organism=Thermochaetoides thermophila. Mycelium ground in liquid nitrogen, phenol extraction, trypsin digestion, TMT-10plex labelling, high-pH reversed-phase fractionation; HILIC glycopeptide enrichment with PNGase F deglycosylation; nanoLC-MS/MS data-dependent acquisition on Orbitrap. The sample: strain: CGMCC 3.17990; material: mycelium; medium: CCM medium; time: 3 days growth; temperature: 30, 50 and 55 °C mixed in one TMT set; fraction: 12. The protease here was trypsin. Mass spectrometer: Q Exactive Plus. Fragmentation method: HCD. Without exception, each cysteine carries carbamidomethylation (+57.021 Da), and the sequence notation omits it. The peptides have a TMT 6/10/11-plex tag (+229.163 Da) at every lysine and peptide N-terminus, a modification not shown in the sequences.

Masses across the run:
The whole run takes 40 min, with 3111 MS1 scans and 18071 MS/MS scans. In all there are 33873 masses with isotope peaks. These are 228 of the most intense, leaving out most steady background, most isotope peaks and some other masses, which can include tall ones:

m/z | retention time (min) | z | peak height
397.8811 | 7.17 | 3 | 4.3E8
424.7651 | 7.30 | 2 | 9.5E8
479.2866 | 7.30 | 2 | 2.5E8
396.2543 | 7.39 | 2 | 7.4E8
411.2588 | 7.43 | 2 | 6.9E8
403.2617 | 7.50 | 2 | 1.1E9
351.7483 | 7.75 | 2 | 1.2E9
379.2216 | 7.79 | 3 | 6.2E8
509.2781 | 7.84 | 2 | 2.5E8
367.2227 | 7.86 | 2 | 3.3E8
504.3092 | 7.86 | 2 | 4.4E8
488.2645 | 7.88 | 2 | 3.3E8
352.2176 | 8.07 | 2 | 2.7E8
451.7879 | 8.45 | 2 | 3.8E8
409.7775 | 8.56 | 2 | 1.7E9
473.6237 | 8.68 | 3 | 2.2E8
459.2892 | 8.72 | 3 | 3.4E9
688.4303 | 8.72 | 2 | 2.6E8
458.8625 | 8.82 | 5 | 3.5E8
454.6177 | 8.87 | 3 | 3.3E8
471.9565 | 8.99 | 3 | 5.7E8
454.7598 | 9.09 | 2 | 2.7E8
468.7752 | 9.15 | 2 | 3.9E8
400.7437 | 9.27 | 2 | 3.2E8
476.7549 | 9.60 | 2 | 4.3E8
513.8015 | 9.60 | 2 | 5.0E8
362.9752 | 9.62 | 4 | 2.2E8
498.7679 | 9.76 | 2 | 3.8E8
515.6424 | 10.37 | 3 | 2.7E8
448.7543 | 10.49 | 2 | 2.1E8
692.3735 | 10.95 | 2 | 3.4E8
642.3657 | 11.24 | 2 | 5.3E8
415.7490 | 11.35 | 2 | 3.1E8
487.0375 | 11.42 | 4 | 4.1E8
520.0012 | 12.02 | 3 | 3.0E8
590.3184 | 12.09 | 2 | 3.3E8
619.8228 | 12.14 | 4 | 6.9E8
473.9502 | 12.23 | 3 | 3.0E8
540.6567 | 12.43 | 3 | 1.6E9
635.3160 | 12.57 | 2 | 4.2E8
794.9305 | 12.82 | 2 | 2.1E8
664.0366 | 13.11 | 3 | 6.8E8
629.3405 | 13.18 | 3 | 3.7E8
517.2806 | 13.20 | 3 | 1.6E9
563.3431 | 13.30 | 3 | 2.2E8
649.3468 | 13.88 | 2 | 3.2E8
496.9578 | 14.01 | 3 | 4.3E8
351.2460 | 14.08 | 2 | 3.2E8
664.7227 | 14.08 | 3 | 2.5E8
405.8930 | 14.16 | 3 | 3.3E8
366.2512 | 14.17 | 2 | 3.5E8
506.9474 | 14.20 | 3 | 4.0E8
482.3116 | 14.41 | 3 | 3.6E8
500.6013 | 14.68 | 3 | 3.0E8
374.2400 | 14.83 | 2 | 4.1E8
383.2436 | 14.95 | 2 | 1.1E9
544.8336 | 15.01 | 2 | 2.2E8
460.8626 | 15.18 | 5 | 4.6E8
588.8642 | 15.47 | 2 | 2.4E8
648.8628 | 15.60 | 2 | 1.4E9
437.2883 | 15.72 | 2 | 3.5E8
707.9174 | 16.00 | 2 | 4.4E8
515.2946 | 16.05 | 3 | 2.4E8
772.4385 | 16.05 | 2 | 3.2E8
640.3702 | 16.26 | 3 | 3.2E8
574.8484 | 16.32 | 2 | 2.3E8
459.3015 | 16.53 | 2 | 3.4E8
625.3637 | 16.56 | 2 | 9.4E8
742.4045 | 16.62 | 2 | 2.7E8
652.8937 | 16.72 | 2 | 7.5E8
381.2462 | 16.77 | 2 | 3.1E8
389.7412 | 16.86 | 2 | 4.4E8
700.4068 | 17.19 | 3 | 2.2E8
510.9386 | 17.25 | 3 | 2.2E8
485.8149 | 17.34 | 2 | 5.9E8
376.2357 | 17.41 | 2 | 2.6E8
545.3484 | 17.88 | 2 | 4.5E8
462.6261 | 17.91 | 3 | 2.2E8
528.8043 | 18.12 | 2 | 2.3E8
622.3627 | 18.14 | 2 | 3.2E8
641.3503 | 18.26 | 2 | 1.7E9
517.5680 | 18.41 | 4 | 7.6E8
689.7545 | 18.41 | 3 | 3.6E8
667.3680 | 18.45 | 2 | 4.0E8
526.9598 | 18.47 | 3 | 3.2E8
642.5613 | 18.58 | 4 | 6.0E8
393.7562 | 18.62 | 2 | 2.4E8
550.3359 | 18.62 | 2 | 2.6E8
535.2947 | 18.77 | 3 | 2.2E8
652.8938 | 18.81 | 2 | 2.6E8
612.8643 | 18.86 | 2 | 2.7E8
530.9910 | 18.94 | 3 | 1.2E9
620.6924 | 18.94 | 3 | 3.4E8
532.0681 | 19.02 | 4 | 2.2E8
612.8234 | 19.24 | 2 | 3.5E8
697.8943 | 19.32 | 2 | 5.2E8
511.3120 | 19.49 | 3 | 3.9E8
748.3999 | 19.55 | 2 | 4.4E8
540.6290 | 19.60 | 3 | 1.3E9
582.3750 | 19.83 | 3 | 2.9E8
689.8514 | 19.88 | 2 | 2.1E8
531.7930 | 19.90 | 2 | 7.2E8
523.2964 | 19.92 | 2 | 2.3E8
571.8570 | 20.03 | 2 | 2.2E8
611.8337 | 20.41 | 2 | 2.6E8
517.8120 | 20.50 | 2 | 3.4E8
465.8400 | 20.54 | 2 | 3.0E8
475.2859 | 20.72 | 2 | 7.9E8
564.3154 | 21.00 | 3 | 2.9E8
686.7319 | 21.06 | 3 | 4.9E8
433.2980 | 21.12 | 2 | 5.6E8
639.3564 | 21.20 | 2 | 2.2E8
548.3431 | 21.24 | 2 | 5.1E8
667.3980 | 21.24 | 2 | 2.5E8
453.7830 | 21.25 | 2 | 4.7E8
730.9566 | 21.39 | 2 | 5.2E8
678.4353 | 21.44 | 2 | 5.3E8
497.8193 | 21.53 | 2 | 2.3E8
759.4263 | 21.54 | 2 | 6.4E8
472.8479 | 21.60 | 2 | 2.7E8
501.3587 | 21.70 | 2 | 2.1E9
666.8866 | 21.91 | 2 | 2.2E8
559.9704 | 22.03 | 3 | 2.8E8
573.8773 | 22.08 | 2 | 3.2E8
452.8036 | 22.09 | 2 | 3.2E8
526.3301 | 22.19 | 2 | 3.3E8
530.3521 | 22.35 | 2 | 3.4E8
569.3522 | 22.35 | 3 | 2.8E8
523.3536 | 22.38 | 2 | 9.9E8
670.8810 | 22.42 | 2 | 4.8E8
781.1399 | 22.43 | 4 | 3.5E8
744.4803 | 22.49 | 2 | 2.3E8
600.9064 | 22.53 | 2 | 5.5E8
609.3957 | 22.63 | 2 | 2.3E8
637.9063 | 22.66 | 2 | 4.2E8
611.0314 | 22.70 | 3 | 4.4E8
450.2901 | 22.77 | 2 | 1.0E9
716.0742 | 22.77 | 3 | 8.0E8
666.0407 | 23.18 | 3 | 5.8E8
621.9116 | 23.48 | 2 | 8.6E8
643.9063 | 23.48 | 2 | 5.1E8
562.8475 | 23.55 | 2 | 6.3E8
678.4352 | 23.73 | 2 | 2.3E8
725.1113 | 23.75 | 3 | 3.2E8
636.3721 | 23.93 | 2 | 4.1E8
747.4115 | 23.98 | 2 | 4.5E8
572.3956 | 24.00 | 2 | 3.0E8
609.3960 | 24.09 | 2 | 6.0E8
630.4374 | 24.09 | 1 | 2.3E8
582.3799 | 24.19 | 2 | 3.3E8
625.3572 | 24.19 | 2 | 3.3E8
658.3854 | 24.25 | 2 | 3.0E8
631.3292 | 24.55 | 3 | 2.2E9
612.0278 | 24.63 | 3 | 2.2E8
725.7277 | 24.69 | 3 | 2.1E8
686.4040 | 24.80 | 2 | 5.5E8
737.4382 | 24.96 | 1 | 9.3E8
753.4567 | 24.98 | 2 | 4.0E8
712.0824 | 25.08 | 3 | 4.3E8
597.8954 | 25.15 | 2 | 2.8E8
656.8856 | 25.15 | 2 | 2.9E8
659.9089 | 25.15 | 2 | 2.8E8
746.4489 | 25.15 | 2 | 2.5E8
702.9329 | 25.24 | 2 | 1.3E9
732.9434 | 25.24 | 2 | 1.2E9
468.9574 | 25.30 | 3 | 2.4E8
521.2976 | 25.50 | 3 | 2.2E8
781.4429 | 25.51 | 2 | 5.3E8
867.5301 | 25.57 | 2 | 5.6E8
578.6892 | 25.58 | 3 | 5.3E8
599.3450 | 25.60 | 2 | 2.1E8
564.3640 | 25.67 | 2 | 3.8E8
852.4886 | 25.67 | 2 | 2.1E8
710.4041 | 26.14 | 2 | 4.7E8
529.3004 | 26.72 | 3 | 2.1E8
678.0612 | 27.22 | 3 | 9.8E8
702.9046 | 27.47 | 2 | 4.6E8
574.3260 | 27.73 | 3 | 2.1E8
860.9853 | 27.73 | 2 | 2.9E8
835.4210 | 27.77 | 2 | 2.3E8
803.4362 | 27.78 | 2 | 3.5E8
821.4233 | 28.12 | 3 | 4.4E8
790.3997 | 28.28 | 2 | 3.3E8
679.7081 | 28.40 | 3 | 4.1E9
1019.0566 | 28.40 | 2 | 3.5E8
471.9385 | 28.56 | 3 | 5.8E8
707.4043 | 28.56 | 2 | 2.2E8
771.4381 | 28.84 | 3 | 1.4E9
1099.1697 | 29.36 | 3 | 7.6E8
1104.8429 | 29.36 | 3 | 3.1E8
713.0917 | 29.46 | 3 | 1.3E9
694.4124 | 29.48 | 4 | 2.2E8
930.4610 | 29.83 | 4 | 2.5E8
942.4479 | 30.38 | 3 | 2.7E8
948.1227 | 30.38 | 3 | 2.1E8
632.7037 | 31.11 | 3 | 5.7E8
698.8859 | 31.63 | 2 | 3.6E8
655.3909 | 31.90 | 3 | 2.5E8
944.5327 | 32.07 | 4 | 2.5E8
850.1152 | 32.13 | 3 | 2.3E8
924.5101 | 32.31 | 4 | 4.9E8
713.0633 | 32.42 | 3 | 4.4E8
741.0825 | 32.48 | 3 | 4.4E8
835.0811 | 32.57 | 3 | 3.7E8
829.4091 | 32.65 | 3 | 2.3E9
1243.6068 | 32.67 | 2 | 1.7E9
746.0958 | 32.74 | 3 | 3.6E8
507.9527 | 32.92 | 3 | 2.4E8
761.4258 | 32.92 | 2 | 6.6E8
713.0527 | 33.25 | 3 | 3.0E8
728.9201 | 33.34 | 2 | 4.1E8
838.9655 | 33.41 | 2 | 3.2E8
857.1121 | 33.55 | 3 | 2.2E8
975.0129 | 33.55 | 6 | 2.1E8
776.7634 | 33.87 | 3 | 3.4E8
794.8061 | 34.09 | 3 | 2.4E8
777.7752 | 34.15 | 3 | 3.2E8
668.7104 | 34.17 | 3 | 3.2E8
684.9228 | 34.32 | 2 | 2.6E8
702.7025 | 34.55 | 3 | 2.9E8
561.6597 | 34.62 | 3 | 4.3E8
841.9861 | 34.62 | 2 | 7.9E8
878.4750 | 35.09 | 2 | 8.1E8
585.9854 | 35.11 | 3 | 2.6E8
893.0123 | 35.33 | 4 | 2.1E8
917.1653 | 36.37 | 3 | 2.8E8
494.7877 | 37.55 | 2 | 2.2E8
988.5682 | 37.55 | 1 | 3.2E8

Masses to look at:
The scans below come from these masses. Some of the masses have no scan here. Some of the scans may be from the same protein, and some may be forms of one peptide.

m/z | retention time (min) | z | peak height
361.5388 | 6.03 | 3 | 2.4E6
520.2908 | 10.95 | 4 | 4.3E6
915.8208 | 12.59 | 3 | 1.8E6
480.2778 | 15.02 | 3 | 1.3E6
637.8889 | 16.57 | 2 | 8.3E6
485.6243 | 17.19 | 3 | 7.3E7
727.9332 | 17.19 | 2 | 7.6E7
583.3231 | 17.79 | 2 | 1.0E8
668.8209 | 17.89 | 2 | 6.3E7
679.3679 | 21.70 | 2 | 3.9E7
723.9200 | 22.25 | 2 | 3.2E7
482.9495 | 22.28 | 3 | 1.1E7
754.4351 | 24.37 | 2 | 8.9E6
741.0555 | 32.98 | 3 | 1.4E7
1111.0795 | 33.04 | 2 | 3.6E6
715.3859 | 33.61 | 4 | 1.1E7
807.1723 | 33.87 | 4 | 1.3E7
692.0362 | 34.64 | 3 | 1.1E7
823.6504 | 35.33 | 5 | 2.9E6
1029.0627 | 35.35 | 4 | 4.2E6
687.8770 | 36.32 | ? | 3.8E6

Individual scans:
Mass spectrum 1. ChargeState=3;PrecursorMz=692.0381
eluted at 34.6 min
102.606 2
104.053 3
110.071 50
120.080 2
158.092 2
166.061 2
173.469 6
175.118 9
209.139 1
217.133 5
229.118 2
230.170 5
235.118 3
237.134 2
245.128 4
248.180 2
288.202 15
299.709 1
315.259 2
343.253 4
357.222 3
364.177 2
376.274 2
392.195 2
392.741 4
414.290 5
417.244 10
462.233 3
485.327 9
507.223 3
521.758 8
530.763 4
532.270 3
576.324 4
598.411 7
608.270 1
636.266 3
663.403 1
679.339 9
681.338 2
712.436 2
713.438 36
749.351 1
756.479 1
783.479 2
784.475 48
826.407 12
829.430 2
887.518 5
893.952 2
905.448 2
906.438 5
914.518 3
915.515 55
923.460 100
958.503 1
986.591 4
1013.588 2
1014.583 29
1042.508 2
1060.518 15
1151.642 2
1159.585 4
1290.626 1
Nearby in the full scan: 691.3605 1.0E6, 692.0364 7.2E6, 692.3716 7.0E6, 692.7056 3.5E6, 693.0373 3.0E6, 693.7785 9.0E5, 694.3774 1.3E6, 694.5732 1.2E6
Ion assignments:
104.053: immonium M
110.071: immonium H
120.080: immonium F
158.092: y1-NH3+
175.118: y1+
209.139: VH-CO internal
217.133: PF-CO internal
229.118: ID internal
230.170: tag ion
235.118: HP internal
237.134: VH internal
245.128: PF internal
288.202: y2+
315.259: a1+
343.253: b1+
392.195: PFF internal
414.290: b2+
417.244: y3+
462.233: y7++
485.327: b3+
507.223: PFFD internal
521.758: y8-H2O++
530.763: y8++
532.270: y4+
576.324: b9++
598.411: b4+
636.266: PFFDE internal
679.339: y5+
681.338: y11++
713.438: b5+
749.351: PFFDEL internal
756.479: a6+
784.475: b6+
826.407: y6+
829.430: b13++
887.518: a7+
893.952: b14++
905.448: y7-H2O+
906.438: y7-NH3+
915.515: b7+
923.460: y7+
986.591: a8+
1014.583: b8+
1042.508: y8-H2O+
1060.518: y8+
1151.642: b9+
1159.585: y9+
1290.626: y10+
Best candidate: LAAIDAMVHPFFDELR
P(correct): 99%
From: Glycogen synthase kinase 3-like protein (CTHT_0061960, G0SE04, Chaetomium thermophilum)

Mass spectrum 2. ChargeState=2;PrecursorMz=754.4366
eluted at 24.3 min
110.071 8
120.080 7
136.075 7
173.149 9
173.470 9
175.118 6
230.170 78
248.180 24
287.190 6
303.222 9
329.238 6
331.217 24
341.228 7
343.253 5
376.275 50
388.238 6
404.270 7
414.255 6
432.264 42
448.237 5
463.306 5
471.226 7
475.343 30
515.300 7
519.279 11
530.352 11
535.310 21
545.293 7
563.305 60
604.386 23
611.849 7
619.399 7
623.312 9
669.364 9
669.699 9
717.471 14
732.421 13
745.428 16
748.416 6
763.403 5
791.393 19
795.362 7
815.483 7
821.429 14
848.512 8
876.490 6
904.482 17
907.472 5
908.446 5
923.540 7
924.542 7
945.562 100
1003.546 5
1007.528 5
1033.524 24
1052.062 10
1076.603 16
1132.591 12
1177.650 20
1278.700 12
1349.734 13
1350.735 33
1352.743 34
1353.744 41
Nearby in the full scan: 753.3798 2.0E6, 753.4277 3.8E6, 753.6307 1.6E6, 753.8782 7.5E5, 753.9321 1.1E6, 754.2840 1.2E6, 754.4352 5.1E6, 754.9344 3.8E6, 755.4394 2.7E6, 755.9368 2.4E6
Ion assignments:
230.170: tag ion
303.222: a1+
331.217: b1+
376.275: y1+
404.270: a2+
414.255: b2-H2O+
432.264: b2+
471.226: PMIE internal
475.343: y2+
535.310: a3+
545.293: b3-H2O+
563.305: b3+
604.386: y3+
717.471: y4+
745.428: precursor-H2O++
763.403: a5+
791.393: b5+
848.512: y5+
876.490: a6+
904.482: b6+
945.562: y6+
1033.524: b7+
1076.603: y7+
1132.591: b8+
1177.650: y8+
Best candidate: TTMPMIEVK
P(correct): 99%
From: Glycogen synthase kinase 3-like protein (CTHT_0061960, G0SE04, Chaetomium thermophilum)

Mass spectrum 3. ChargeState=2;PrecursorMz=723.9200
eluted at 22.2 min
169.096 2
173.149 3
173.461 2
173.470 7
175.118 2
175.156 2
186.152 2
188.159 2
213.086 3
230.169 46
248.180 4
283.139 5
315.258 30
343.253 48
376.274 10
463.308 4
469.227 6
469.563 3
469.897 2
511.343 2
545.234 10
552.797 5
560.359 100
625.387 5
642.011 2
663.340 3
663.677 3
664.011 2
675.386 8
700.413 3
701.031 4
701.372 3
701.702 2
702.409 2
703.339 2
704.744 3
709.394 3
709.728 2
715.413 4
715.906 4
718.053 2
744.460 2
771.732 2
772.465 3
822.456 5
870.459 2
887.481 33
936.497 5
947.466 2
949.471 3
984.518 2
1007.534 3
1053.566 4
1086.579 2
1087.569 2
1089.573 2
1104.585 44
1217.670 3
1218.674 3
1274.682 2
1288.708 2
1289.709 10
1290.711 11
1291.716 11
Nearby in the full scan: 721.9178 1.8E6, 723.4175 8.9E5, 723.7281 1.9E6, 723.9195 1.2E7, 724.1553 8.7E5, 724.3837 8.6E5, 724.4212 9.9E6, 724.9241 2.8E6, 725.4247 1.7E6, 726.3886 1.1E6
Ion assignments:
169.096: PA internal
213.086: DP internal
230.169: tag ion
283.139: PAN internal
315.258: a1+
343.253: b1+
376.274: y1+
463.308: y2+
511.343: b3+
545.234: PANFD internal
552.797: y8++
560.359: y3+
625.387: b4+
675.386: y4+
715.413: precursor-NH3++
822.456: y5+
870.459: b6-NH3+
887.481: b6+
936.497: y6+
1007.534: y7+
1086.579: y8-H2O+
1087.569: y8-NH3+
1104.585: y8+
Best candidate: LPANFDPSK
P(correct): 99%
From: Probable dipeptidyl-aminopeptidase B (CTHT_0021920, G0S3Y9, Chaetomium thermophilum)

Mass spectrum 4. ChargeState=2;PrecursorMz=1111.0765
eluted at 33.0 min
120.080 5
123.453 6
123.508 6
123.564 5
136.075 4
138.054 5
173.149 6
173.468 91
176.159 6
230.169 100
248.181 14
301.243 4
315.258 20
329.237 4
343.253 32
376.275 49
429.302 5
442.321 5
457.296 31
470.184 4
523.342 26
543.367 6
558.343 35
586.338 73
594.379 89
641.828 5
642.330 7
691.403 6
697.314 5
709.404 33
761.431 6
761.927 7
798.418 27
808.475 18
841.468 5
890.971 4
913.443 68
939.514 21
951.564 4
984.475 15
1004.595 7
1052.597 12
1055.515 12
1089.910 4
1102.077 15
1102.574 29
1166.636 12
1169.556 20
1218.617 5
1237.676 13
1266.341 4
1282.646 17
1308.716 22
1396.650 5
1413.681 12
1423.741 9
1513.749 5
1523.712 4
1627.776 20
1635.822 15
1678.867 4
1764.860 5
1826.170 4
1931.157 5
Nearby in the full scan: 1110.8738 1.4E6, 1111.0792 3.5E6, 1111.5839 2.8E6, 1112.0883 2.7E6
Ion assignments:
120.080: immonium F
230.169: tag ion
315.258: a1+
343.253: b1+
376.275: y1+
429.302: a2+
457.296: b2+
470.184: PDDAA internal
523.342: y2+
558.343: a3+
586.338: b3+
594.379: y3+
709.404: y4+
798.418: b5+
808.475: y5+
913.443: b6+
939.514: y6+
984.475: b7+
1052.597: y7+
1055.515: b8+
1102.077: precursor-H2O++
1102.574: precursor-NH3++
1166.636: y8+
1169.556: b9+
1237.676: y9+
1282.646: b10+
1308.716: y10+
1396.650: b11-NH3+
1413.681: b11+
1423.741: y11+
1627.776: b13+
1635.822: y13+
1764.860: y14+
Best candidate: LNEPDDAANLMVDAFK
P(correct): 99%
From: Vesicular-fusion protein sec17-like protein (CTHT_0008760, G0S051, Chaetomium thermophilum)

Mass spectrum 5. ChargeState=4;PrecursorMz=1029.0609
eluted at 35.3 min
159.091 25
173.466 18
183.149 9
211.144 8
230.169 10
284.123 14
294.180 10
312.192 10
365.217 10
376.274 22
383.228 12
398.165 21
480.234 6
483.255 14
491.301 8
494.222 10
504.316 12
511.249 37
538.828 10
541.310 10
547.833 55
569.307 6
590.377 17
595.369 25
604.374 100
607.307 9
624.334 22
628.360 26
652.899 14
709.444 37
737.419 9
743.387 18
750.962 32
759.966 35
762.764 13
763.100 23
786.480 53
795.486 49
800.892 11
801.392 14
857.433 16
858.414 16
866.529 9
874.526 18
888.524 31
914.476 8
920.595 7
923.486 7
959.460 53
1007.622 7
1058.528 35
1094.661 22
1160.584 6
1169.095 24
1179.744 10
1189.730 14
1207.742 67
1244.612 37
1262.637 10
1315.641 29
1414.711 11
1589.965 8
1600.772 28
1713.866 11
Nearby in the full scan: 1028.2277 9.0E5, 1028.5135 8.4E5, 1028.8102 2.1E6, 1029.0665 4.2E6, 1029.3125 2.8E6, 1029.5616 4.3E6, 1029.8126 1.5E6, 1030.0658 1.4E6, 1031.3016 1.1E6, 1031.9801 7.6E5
Ion assignments:
159.091: immonium W
183.149: IP-CO internal
211.144: IP internal
230.169: tag ion
284.123: PAD internal
294.180: PIT-H2O internal
312.192: PIT internal
376.274: y1+
383.228: PITA internal
398.165: PADN internal
480.234: y6++
491.301: y2+
504.316: b5++
511.249: PADNL internal
538.828: b6-H2O++
547.833: b6++
569.307: PITAW internal
595.369: b7-H2O++
604.374: b7++
624.334: PADNLI internal
628.360: y3+
652.899: b8++
709.444: b9++
743.387: y4+
750.962: b10-H2O++
759.966: b10++
786.480: b11-H2O++
795.486: b11++
800.892: y12++
801.392: y12++ M+1
857.433: y13++
858.414: y5+
888.524: b12++
920.595: b4+
959.460: y6+
1007.622: b5+
1058.528: y7+
1094.661: b6+
1160.584: y19-NH3++
1169.095: y19++
1179.744: a7+
1189.730: b7-H2O+
1207.742: b7+
1244.612: y8+
1315.641: y9+
1414.711: y10+
1589.965: b11+
1600.772: y12+
1713.866: y13+
Best candidate: KFSVSSIPITAWPADNLIIGEVAWVTDDHDK selected as M+1
P(correct): 98%
From: Probable dipeptidyl-aminopeptidase B (CTHT_0021920, G0S3Y9, Chaetomium thermophilum)

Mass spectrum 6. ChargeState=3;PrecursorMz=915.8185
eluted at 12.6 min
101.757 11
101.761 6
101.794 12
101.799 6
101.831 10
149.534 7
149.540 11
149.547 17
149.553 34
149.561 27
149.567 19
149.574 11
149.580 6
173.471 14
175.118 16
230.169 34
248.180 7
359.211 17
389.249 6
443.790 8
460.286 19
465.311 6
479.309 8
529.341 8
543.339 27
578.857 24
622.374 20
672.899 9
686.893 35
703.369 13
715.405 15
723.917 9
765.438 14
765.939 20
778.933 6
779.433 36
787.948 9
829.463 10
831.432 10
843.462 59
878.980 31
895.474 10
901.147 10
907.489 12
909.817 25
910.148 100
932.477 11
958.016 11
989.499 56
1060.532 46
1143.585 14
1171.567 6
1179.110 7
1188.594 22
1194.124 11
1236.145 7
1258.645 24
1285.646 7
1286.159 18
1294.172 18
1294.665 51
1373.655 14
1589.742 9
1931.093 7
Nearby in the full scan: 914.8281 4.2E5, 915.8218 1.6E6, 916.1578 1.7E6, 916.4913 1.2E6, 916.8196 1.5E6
Ion assignments: none
Best candidate: unidentified

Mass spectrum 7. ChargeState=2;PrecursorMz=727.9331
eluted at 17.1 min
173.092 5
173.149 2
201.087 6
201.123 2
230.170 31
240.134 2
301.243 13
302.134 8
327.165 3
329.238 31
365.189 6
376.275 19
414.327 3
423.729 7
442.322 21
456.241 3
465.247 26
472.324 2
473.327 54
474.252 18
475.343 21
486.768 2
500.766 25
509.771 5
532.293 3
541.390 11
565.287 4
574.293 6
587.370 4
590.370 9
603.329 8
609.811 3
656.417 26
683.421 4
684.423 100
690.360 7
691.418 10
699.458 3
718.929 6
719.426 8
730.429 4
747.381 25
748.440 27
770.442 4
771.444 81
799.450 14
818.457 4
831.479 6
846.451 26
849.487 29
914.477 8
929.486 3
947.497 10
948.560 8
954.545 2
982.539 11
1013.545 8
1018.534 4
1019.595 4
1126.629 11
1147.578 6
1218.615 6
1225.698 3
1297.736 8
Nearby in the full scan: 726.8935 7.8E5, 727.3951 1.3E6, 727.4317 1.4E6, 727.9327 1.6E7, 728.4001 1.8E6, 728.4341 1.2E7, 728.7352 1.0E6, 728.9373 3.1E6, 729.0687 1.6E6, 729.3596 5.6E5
Ion assignments:
230.170: tag ion
301.243: a1+
329.238: b1+
376.275: y1+
414.327: a2+
442.322: b2+
473.327: y2+
541.390: b3+
587.370: y3+
656.417: b4+
684.423: y4+
718.929: precursor-H2O++
719.426: precursor-NH3++
771.444: b5+
799.450: y5+
914.477: y6+
954.545: a7+
982.539: b7+
1013.545: y7+
1126.629: y8+
Best candidate: VIVDDPNPK
P(correct): 99%
From: Prohibitin-like protein (CTHT_0006590, G0RYG3, Chaetomium thermophilum)

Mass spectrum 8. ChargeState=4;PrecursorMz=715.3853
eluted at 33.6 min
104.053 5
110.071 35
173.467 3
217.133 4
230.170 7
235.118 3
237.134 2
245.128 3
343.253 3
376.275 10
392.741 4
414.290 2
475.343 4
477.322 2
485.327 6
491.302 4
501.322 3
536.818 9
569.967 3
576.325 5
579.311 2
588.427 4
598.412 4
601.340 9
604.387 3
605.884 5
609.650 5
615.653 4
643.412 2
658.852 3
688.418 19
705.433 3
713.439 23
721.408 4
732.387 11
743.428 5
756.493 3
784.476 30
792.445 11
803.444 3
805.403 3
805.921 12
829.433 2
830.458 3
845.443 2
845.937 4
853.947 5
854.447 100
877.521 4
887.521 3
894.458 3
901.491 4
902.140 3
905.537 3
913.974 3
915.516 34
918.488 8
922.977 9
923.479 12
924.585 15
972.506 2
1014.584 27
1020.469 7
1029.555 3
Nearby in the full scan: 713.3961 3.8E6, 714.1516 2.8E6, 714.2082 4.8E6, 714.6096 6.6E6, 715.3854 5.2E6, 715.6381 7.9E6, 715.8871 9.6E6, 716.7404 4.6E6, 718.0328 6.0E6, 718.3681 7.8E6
Relative to scan 1, this peptide measures about 784.42 Da heavier. The peaks in common include that scan's b3+, b4+, b5+, b6+, b7+, b8+, b9++ and b13++. Shifted by that mass, divided by the ion's charge: that scan's y7++ to 854.447 (y12++ here), y8++ to 922.977 (y13++ here).
Ion assignments:
104.053: immonium M
110.071: immonium H
217.133: PF-CO internal
230.170: tag ion
235.118: HP internal
237.134: VH internal
245.128: PF internal
343.253: b1+
376.275: y1+
414.290: b2+
477.322: y2+
485.327: b3+
536.818: y7++
569.967: y12+++
576.325: b9++
598.412: b4+
601.340: y8++
615.653: y13+++
658.852: y9++
688.418: y4+
713.439: b5+
732.387: y10++
784.476: b6+
803.444: y5+
805.921: y11++
829.433: b13++
845.443: y12-H2O++
845.937: y12-NH3++
854.447: y12++
887.521: a7+
913.974: y13-H2O++
915.516: b7+
922.977: y13++
923.479: y13++ M+1
972.506: y14++
1014.584: b8+
Best candidate: LAAIDAMVHPFFDELRDPNTK
P(correct): 99%
From: Glycogen synthase kinase 3-like protein (CTHT_0061960, G0SE04, Chaetomium thermophilum)

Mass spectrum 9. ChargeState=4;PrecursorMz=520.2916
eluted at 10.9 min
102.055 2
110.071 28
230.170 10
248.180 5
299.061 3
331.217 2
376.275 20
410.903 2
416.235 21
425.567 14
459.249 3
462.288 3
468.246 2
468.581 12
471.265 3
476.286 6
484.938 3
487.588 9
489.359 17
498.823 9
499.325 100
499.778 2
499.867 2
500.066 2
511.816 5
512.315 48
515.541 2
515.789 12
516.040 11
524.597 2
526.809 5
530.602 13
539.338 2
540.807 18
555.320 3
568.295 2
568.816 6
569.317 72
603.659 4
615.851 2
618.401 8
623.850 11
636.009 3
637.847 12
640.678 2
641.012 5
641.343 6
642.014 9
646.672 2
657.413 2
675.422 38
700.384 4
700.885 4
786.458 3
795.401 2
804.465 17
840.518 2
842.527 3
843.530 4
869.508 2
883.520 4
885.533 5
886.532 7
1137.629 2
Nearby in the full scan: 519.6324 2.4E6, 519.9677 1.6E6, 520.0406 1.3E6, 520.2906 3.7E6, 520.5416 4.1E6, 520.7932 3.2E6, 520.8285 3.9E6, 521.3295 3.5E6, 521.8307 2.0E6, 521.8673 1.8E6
Ion assignments:
102.055: immonium E
110.071: immonium H
230.170: tag ion
376.275: y1+
425.567: b8+++
468.581: b9+++
471.265: y6++
476.286: b5++
487.588: b10+++
489.359: y2+
499.778: y7++
515.789: precursor-H2O++++
516.040: precursor-NH3++++
530.602: b11+++
540.807: b6++
568.295: b12+++
569.317: b7++
618.401: y3+
637.847: b8++
657.413: y4-H2O+
675.422: y4+
786.458: y5-H2O+
795.401: b11++
804.465: y5+
1137.629: b7+
Best candidate: KGSGYEGHEGELK
P(correct): 99%
From: DNA-directed RNA polymerases I and III subunit RPAC1 (CTHT_0057070, G0SCF9, Chaetomium thermophilum)

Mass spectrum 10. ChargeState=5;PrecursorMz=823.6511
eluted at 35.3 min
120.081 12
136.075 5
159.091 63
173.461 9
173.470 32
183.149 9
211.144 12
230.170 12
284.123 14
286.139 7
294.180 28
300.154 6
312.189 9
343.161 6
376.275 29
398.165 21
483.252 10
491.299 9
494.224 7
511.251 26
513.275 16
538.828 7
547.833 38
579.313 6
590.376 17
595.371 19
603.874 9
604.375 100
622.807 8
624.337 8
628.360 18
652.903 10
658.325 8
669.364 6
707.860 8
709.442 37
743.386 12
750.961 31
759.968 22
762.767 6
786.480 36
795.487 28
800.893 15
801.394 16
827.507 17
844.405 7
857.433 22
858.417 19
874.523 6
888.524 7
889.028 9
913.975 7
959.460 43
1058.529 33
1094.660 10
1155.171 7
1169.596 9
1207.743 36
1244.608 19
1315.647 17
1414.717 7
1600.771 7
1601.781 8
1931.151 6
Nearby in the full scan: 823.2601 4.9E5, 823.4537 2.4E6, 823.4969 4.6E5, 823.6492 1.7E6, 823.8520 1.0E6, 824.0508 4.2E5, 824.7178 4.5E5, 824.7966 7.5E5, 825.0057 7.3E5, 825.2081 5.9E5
Ion assignments:
120.081: immonium F
159.091: immonium W
183.149: IP-CO internal
211.144: IP internal
230.170: tag ion
284.123: PAD internal
286.139: GEV internal
294.180: PIT-H2O internal
300.154: IGE internal
312.189: PIT internal
343.161: DNL internal
376.275: y1+
398.165: PADN internal
491.299: y2+
511.251: PADNL internal
538.828: b6-H2O++
547.833: b6++
595.371: b7-H2O++
604.375: b7++
622.807: y8++
624.337: PADNLI internal
628.360: y3+
652.903: b8++
658.325: y9++
707.860: y10++
709.442: b9++
743.386: y4+
750.961: b10-H2O++
759.968: b10++
786.480: b11-H2O++
795.487: b11++
800.893: y12++
801.394: y12++ M+1
857.433: y13++
858.417: y5+
888.524: b12++
889.028: b12++ M+1
913.975: y14++
959.460: y6+
1058.529: y7+
1094.660: b6+
1207.743: b7+
1244.608: y8+
1315.647: y9+
1414.717: y10+
1600.771: y12+
1601.781: y12+ M+1
Best candidate: KFSVSSIPITAWPADNLIIGEVAWVTDDHDK selected as M+2
P(correct): 80%
Runners-up: KFSVSSIPITAWPADN(deam)LIIGEVAWVTDDHDK selected as M+1 (20%)
From: Probable dipeptidyl-aminopeptidase B (CTHT_0021920, G0S3Y9, Chaetomium thermophilum)

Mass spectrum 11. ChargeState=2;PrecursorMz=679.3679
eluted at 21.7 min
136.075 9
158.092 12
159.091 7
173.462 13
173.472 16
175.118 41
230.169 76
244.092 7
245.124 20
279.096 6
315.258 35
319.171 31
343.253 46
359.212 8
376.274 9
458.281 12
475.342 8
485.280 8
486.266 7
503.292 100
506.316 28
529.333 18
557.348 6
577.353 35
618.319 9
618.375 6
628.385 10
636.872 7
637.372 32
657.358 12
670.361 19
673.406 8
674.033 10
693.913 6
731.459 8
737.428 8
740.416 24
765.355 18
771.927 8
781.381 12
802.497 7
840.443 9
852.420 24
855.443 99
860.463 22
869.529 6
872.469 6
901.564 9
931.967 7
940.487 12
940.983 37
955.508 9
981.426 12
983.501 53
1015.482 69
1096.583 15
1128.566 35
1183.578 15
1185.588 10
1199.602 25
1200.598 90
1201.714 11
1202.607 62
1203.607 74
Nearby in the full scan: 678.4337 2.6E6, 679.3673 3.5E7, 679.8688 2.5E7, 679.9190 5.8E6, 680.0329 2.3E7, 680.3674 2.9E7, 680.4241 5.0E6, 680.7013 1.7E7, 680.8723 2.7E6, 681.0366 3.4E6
Ion assignments:
136.075: immonium Y
158.092: y1-NH3+
175.118: y1+
230.169: tag ion
244.092: DQ internal
245.124: y2-NH3+
279.096: YD internal
315.258: a1+
343.253: b1+
485.280: y4-H2O+
486.266: y4-NH3+
503.292: y4+
506.316: b2+
577.353: b3+
618.319: y5+
670.361: precursor-H2O++
740.416: b4+
781.381: y6+
852.420: y7+
855.443: b5+
955.508: a6+
983.501: b6+
1015.482: y8+
1096.583: b7+
Best candidate: LYAYDQLSR
P(correct): 99%
From: Vesicular-fusion protein sec17-like protein (CTHT_0008760, G0S051, Chaetomium thermophilum)
Likely interfering peptide: LDVALQGGK/2 at m/z 679.92, with y1+ 376.274, b2+ 458.281, b3+ 557.348, y4+ 618.375, b4+ 628.385, y5+ 731.459, y6+ 802.497, b6+ 869.529, y7+ 901.564

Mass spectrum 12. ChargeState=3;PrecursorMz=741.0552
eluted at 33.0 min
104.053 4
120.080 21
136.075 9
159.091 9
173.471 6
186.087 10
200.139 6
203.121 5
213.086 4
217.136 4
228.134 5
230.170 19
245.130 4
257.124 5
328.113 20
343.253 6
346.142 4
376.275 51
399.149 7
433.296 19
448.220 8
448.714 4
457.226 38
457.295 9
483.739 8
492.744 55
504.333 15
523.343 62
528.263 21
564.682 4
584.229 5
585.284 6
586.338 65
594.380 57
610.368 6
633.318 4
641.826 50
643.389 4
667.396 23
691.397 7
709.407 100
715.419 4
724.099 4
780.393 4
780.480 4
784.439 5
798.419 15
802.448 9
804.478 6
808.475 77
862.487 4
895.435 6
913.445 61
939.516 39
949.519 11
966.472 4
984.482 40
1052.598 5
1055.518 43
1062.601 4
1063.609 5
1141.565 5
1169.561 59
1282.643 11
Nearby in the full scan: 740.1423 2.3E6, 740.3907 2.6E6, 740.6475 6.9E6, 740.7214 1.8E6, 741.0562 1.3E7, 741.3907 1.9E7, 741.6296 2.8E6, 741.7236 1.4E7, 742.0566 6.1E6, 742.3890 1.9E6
The same neutral mass as scan 4, at another charge and at about the same time. Shared peaks include that scan's b10+, y1+, y2+, y3+, y4+, y5+, y6+ and y7+.
Ion assignments:
104.053: immonium M
120.080: immonium F
186.087: AN internal
200.139: NL-CO internal
213.086: PD internal
217.136: LM-CO internal
228.134: NL internal
230.170: tag ion
245.130: LM internal
257.124: AAN internal
328.113: PDD internal
343.253: b1+
346.142: MVD internal
376.275: y1+
399.149: PDDA internal
457.295: b2+
523.343: y2+
584.229: PDDAAN internal
586.338: b3+
594.380: y3+
691.397: y4-H2O+
709.407: y4+
798.419: b5+
808.475: y5+
895.435: b6-H2O+
913.445: b6+
939.516: y6+
966.472: b7-H2O+
984.482: b7+
1052.598: y7+
1055.518: b8+
1141.565: a9+
1169.561: b9+
1282.643: b10+
Best candidate: LNEPDDAANLMVDAFK
P(correct): 99%
From: Vesicular-fusion protein sec17-like protein (CTHT_0008760, G0S051, Chaetomium thermophilum)

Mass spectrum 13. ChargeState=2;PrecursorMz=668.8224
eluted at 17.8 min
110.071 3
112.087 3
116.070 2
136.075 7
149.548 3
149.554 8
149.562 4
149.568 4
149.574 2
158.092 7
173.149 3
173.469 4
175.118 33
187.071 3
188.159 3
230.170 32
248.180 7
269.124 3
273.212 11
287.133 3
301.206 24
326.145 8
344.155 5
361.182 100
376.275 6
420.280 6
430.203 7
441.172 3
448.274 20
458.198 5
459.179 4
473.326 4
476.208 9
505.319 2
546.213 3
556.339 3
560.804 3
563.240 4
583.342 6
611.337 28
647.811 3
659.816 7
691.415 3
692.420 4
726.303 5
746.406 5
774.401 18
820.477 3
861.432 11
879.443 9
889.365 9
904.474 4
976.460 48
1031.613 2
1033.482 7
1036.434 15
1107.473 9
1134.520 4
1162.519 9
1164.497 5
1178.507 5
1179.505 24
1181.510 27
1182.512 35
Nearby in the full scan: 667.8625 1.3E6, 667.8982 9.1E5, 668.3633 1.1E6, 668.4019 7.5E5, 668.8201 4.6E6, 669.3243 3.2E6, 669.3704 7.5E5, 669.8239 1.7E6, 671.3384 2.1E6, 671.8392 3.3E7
Ion assignments:
112.087: immonium R-NH3
136.075: immonium Y
158.092: y1-NH3+
175.118: y1+
187.071: GE internal
230.170: tag ion
273.212: a1+
287.133: y2-NH3+
301.206: b1+
344.155: y3-NH3+
361.182: y3+
420.280: a2+
448.274: b2+
458.198: y4-H2O+
459.179: y4-NH3+
476.208: y4+
546.213: y5-NH3+
563.240: y5+
583.342: a3+
611.337: b3+
659.816: precursor-H2O++
726.303: y6+
746.406: a4+
774.401: b4+
861.432: b5+
889.365: y7+
976.460: b6+
1033.482: b7+
1036.434: y8+
1134.520: a8+
1162.519: b8+
Best candidate: AFYYSN(deam)GER
P(correct): 99%
From: Glycogen synthase kinase 3-like protein (CTHT_0061960, G0SE04, Chaetomium thermophilum)

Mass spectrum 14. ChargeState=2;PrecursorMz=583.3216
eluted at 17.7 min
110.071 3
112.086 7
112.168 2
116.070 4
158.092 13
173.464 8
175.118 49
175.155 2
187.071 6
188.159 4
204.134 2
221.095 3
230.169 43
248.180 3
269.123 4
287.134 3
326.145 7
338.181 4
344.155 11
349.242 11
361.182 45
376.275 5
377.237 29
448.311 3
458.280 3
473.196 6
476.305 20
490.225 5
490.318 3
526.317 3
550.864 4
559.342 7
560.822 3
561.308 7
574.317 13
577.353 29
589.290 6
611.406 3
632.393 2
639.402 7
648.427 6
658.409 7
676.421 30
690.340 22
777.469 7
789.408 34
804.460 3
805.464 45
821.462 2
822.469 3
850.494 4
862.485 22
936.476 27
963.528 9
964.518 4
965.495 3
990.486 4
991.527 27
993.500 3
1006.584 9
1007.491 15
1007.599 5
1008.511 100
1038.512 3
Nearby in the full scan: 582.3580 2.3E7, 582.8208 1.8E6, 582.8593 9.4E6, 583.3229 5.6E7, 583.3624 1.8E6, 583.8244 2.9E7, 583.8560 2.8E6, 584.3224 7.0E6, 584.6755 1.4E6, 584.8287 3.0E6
Ion assignments:
112.086: immonium R-NH3
158.092: y1-NH3+
175.118: y1+
187.071: EG internal
230.169: tag ion
287.134: y2-NH3+
344.155: y3-NH3+
349.242: a1+
361.182: y3+
377.237: b1+
448.311: a2+
473.196: y4-NH3+
476.305: b2+
490.225: y4+
559.342: b3-H2O+
574.317: precursor-H2O++
577.353: b3+
589.290: y5+
648.427: a4+
658.409: b4-H2O+
676.421: b4+
690.340: y6+
777.469: a5+
789.408: y7+
805.464: b5+
862.485: b6+
963.528: a7+
991.527: b7+
Best candidate: FVTVEGER
P(correct): 99%
From: Mannan endo-1,4-beta-mannosidase A (CTHT_0000550, G0RYT9, Chaetomium thermophilum)

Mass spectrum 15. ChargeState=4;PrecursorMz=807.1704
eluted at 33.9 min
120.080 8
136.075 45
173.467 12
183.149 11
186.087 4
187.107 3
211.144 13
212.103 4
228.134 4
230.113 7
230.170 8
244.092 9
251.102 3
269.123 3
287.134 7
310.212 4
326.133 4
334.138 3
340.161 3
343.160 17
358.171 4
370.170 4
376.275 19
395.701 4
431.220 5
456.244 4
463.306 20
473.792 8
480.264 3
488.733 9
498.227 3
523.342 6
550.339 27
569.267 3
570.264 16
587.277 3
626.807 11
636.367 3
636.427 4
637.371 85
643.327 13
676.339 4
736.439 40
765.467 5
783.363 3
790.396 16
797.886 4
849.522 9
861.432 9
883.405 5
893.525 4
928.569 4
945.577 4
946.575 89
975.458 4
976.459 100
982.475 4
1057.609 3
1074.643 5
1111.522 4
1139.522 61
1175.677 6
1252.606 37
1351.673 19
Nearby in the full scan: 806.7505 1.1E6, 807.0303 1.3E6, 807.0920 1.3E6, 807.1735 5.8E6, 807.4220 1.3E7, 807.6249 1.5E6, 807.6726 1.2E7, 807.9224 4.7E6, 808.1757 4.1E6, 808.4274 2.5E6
Ion assignments:
120.080: immonium F
136.075: immonium Y
183.149: PL-CO internal
186.087: GQ internal
187.107: VS internal
211.144: PL internal
212.103: QT-H2O internal
228.134: VQ internal
230.113: QT internal
230.170: tag ion
244.092: QD internal
251.102: SY internal
269.123: TGQ-H2O internal
287.134: TGQ internal
310.212: PLV internal
334.138: FAD internal
340.161: QTQ-H2O internal
343.160: VQD internal
358.171: QTQ internal
376.275: y1+
456.244: LVQD internal
463.306: y2+
473.792: y7++
480.264: b2+
550.339: y3+
637.371: y4+
643.327: b3+
736.439: y5+
790.396: b4+
849.522: y6+
861.432: b5+
928.569: y7-H2O+
946.575: y7+
976.459: b6+
1057.609: y8-NH3+
1074.643: y8+
1111.522: a7+
1139.522: b7+
1175.677: y9+
1252.606: b8+
1351.673: b9+
Best candidate: YSYFADYLVQDVATGQTQPLVSSSK
P(correct): 99%
From: Probable dipeptidyl-aminopeptidase B (CTHT_0021920, G0S3Y9, Chaetomium thermophilum)

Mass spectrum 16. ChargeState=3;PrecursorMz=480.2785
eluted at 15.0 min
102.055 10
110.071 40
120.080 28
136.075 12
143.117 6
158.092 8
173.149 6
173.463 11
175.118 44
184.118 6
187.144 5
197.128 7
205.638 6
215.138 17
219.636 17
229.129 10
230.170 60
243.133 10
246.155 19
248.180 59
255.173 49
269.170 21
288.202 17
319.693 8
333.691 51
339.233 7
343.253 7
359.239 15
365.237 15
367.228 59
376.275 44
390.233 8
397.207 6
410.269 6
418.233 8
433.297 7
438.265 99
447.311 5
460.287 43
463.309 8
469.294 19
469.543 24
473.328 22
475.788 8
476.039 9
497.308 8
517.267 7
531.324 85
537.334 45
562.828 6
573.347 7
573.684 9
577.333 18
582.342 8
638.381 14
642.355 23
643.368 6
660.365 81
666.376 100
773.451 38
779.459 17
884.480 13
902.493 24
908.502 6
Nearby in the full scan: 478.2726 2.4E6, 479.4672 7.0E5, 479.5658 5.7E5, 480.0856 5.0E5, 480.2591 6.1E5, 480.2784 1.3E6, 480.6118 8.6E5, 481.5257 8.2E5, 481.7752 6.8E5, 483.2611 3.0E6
Ion assignments:
102.055: immonium E
110.071: immonium H
158.092: y1-NH3+
175.118: y1+
184.118: b1++
187.144: TI-CO internal
197.128: TI-H2O internal
215.138: TI internal
219.636: b2++
229.129: y2-NH3+
230.170: tag ion
243.133: EL internal
246.155: y2+
269.170: b3++
333.691: b4++
339.233: a1+
359.239: y3+
367.228: b1+
390.233: b5++
410.269: a2+
438.265: b2+
460.287: y4+
531.324: y5+
537.334: b3+
638.381: a4+
642.355: y6-H2O+
660.365: y6+
666.376: b4+
773.451: y7+
779.459: b5+
884.480: y8-H2O+
902.493: y8+
908.502: b6+
Best candidate: HAVELEATIAR
P(correct): 99%
From: 5-aminolevulinate synthase, mitochondrial (CTHT_0024010, G0S542, Chaetomium thermophilum)

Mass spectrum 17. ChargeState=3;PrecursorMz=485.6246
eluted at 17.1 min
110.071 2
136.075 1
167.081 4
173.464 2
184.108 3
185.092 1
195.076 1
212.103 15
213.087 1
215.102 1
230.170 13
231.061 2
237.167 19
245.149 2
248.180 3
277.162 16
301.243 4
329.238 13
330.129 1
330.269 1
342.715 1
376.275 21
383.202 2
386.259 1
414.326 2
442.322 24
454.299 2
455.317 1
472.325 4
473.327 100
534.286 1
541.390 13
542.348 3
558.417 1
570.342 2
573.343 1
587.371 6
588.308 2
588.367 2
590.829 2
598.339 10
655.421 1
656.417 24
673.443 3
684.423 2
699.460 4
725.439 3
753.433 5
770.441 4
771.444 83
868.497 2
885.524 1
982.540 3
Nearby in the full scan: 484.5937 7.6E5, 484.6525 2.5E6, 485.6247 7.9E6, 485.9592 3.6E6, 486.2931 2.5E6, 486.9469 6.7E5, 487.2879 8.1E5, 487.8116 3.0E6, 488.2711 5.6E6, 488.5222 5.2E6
The same neutral mass as scan 7, in a different charge state and at about the same time. Shared peaks include that scan's b3+, b4+, b5+, b7+, y1+, y2+, y3+ and y4+.
Ion assignments:
184.108: PN-CO internal
185.092: DP-CO internal
212.103: PN internal
213.087: DP internal
215.102: VD internal
230.170: tag ion
231.061: DD internal
237.167: y2++
301.243: a1+
329.238: b1+
330.129: VDD internal
342.715: y4++
376.275: y1+
414.326: a2+
442.322: b2+
455.317: y2-H2O+
473.327: y2+
541.390: b3+
570.342: y3-NH3+
587.371: y3+
656.417: b4+
684.423: y4+
753.433: b5-H2O+
771.444: b5+
868.497: b6+
982.540: b7+
Best candidate: VIVDDPNPK
P(correct): 99%
From: Prohibitin-like protein (CTHT_0006590, G0RYG3, Chaetomium thermophilum)

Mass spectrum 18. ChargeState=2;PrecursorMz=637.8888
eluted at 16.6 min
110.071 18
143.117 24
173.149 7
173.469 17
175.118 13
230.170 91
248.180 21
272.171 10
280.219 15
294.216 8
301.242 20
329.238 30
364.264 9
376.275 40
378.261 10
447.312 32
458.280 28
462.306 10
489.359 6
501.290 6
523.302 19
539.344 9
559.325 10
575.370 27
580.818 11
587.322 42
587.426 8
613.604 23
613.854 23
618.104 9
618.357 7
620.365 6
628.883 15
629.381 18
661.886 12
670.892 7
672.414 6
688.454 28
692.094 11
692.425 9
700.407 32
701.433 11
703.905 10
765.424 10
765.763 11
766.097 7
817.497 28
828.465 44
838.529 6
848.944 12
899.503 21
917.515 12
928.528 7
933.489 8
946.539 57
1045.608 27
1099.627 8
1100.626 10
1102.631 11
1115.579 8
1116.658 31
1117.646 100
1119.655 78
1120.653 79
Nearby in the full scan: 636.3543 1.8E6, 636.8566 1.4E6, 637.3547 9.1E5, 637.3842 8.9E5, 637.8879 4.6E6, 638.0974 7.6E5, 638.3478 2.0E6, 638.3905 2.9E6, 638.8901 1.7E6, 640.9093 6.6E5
Ion assignments:
230.170: tag ion
301.242: a1+
329.238: b1+
376.275: y1+
447.312: y2+
458.280: b2+
559.325: a3+
575.370: y3+
587.322: b3+
628.883: precursor-H2O++
629.381: precursor-NH3++
672.414: a4+
688.454: y4+
700.407: b4+
817.497: y5+
828.465: b5+
899.503: b6+
928.528: y6-H2O+
946.539: y6+
Best candidate: VEELQAK
P(correct): 99%
From: Putative tropomyosin protein (CTHT_0027890, G0S7E8, Chaetomium thermophilum)

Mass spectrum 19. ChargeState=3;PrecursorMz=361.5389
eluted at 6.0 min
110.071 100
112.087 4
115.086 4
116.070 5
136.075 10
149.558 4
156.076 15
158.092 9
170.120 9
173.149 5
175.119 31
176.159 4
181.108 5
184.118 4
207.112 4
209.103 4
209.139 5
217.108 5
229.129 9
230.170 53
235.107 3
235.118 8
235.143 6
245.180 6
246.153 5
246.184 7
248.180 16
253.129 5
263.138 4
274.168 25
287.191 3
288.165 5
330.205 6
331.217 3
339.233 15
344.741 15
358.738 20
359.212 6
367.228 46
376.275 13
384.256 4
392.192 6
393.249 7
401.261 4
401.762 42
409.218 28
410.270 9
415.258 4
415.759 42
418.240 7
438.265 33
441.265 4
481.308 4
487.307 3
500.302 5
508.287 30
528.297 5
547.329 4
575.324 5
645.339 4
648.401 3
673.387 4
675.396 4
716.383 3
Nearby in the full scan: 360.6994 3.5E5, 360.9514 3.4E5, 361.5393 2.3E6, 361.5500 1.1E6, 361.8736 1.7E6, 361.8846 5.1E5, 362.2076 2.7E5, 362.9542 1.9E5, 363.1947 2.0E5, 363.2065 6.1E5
Ion assignments:
110.071: immonium H
112.087: immonium R-NH3
136.075: immonium Y
158.092: y1-NH3+
175.119: y1+
181.108: AH-CO internal
184.118: b1++
207.112: YA-CO internal
209.103: AH internal
229.129: y2-NH3+
230.170: tag ion
235.107: YA internal
235.143: VY-CO internal
246.153: y2+
263.138: VY internal
288.165: b3++
339.233: a1+
367.228: b1+
392.192: y3-NH3+
409.218: y3+
410.270: a2+
438.265: b2+
508.287: y4+
547.329: a3+
575.324: b3+
645.339: y5+
716.383: y6+
Best candidate: HAHVYAR
P(correct): 99%
From: DNA-directed RNA polymerases I and III subunit RPAC1 (CTHT_0057070, G0SCF9, Chaetomium thermophilum)

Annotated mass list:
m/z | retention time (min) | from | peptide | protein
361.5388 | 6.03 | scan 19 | HAHVYAR | DNA-directed RNA polymerases I and III subunit RPAC1 (G0SCF9)
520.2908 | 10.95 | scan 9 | KGSGYEGHEGELK | DNA-directed RNA polymerases I and III subunit RPAC1 (G0SCF9)
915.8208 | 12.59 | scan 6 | unassigned | -
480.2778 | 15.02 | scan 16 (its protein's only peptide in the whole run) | HAVELEATIAR | 5-aminolevulinate synthase, mitochondrial (G0S542) (rests on one peptide)
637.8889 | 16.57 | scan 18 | VEELQAK | Putative tropomyosin protein (G0S7E8)
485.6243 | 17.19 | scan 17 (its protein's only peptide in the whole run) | VIVDDPNPK | Prohibitin-like protein (G0RYG3) (rests on one peptide)
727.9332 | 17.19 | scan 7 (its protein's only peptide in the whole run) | VIVDDPNPK | Prohibitin-like protein (G0RYG3) (rests on one peptide)
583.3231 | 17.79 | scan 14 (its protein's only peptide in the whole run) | FVTVEGER | Mannan endo-1,4-beta-mannosidase A (G0RYT9) (rests on one peptide)
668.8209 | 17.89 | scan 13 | AFYYSN(deam)GER | Glycogen synthase kinase 3-like protein (G0SE04)
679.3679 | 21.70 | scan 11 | LYAYDQLSR | Vesicular-fusion protein sec17-like protein (G0S051)
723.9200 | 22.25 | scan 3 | LPANFDPSK | Probable dipeptidyl-aminopeptidase B (G0S3Y9)
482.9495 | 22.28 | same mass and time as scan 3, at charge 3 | LPANFDPSK | Probable dipeptidyl-aminopeptidase B (G0S3Y9)
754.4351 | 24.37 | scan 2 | TTMPMIEVK | Glycogen synthase kinase 3-like protein (G0SE04)
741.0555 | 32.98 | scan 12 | LNEPDDAANLMVDAFK | Vesicular-fusion protein sec17-like protein (G0S051)
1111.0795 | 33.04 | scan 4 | LNEPDDAANLMVDAFK | Vesicular-fusion protein sec17-like protein (G0S051)
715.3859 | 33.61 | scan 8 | LAAIDAMVHPFFDELRDPNTK | Glycogen synthase kinase 3-like protein (G0SE04)
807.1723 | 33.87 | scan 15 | YSYFADYLVQDVATGQTQPLVSSSK | Probable dipeptidyl-aminopeptidase B (G0S3Y9)
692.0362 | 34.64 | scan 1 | LAAIDAMVHPFFDELR | Glycogen synthase kinase 3-like protein (G0SE04)
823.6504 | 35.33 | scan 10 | KFSVSSIPITAWPADNLIIGEVAWVTDDHDK selected as M+2 (uncertain) | Probable dipeptidyl-aminopeptidase B (G0S3Y9)
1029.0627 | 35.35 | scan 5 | KFSVSSIPITAWPADNLIIGEVAWVTDDHDK selected as M+1 | Probable dipeptidyl-aminopeptidase B (G0S3Y9)
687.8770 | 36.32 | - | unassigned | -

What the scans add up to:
- Scans 1, 2, 8 and 13: 4 peptides of Glycogen synthase kinase 3-like protein (CTHT_0061960, G0SE04, Chaetomium thermophilum). These scans cover residues 93-101, 130-138 and 307-327 of its 394 residues.
- Scans 3, 5, 10 and 15: 3 peptides of Probable dipeptidyl-aminopeptidase B (CTHT_0021920, G0S3Y9, Chaetomium thermophilum). These scans cover residues 121-145, 272-302 and 534-542 of its 796 residues.
- Scans 4, 11 and 12: 2 peptides of Vesicular-fusion protein sec17-like protein (CTHT_0008760, G0S051, Chaetomium thermophilum). These scans cover residues 70-85 and 259-267 of its 291 residues.
- Scans 9 and 19: 2 peptides of DNA-directed RNA polymerases I and III subunit RPAC1 (CTHT_0057070, G0SCF9, Chaetomium thermophilum). These scans cover residues 178-184 and 289-301 of its 374 residues.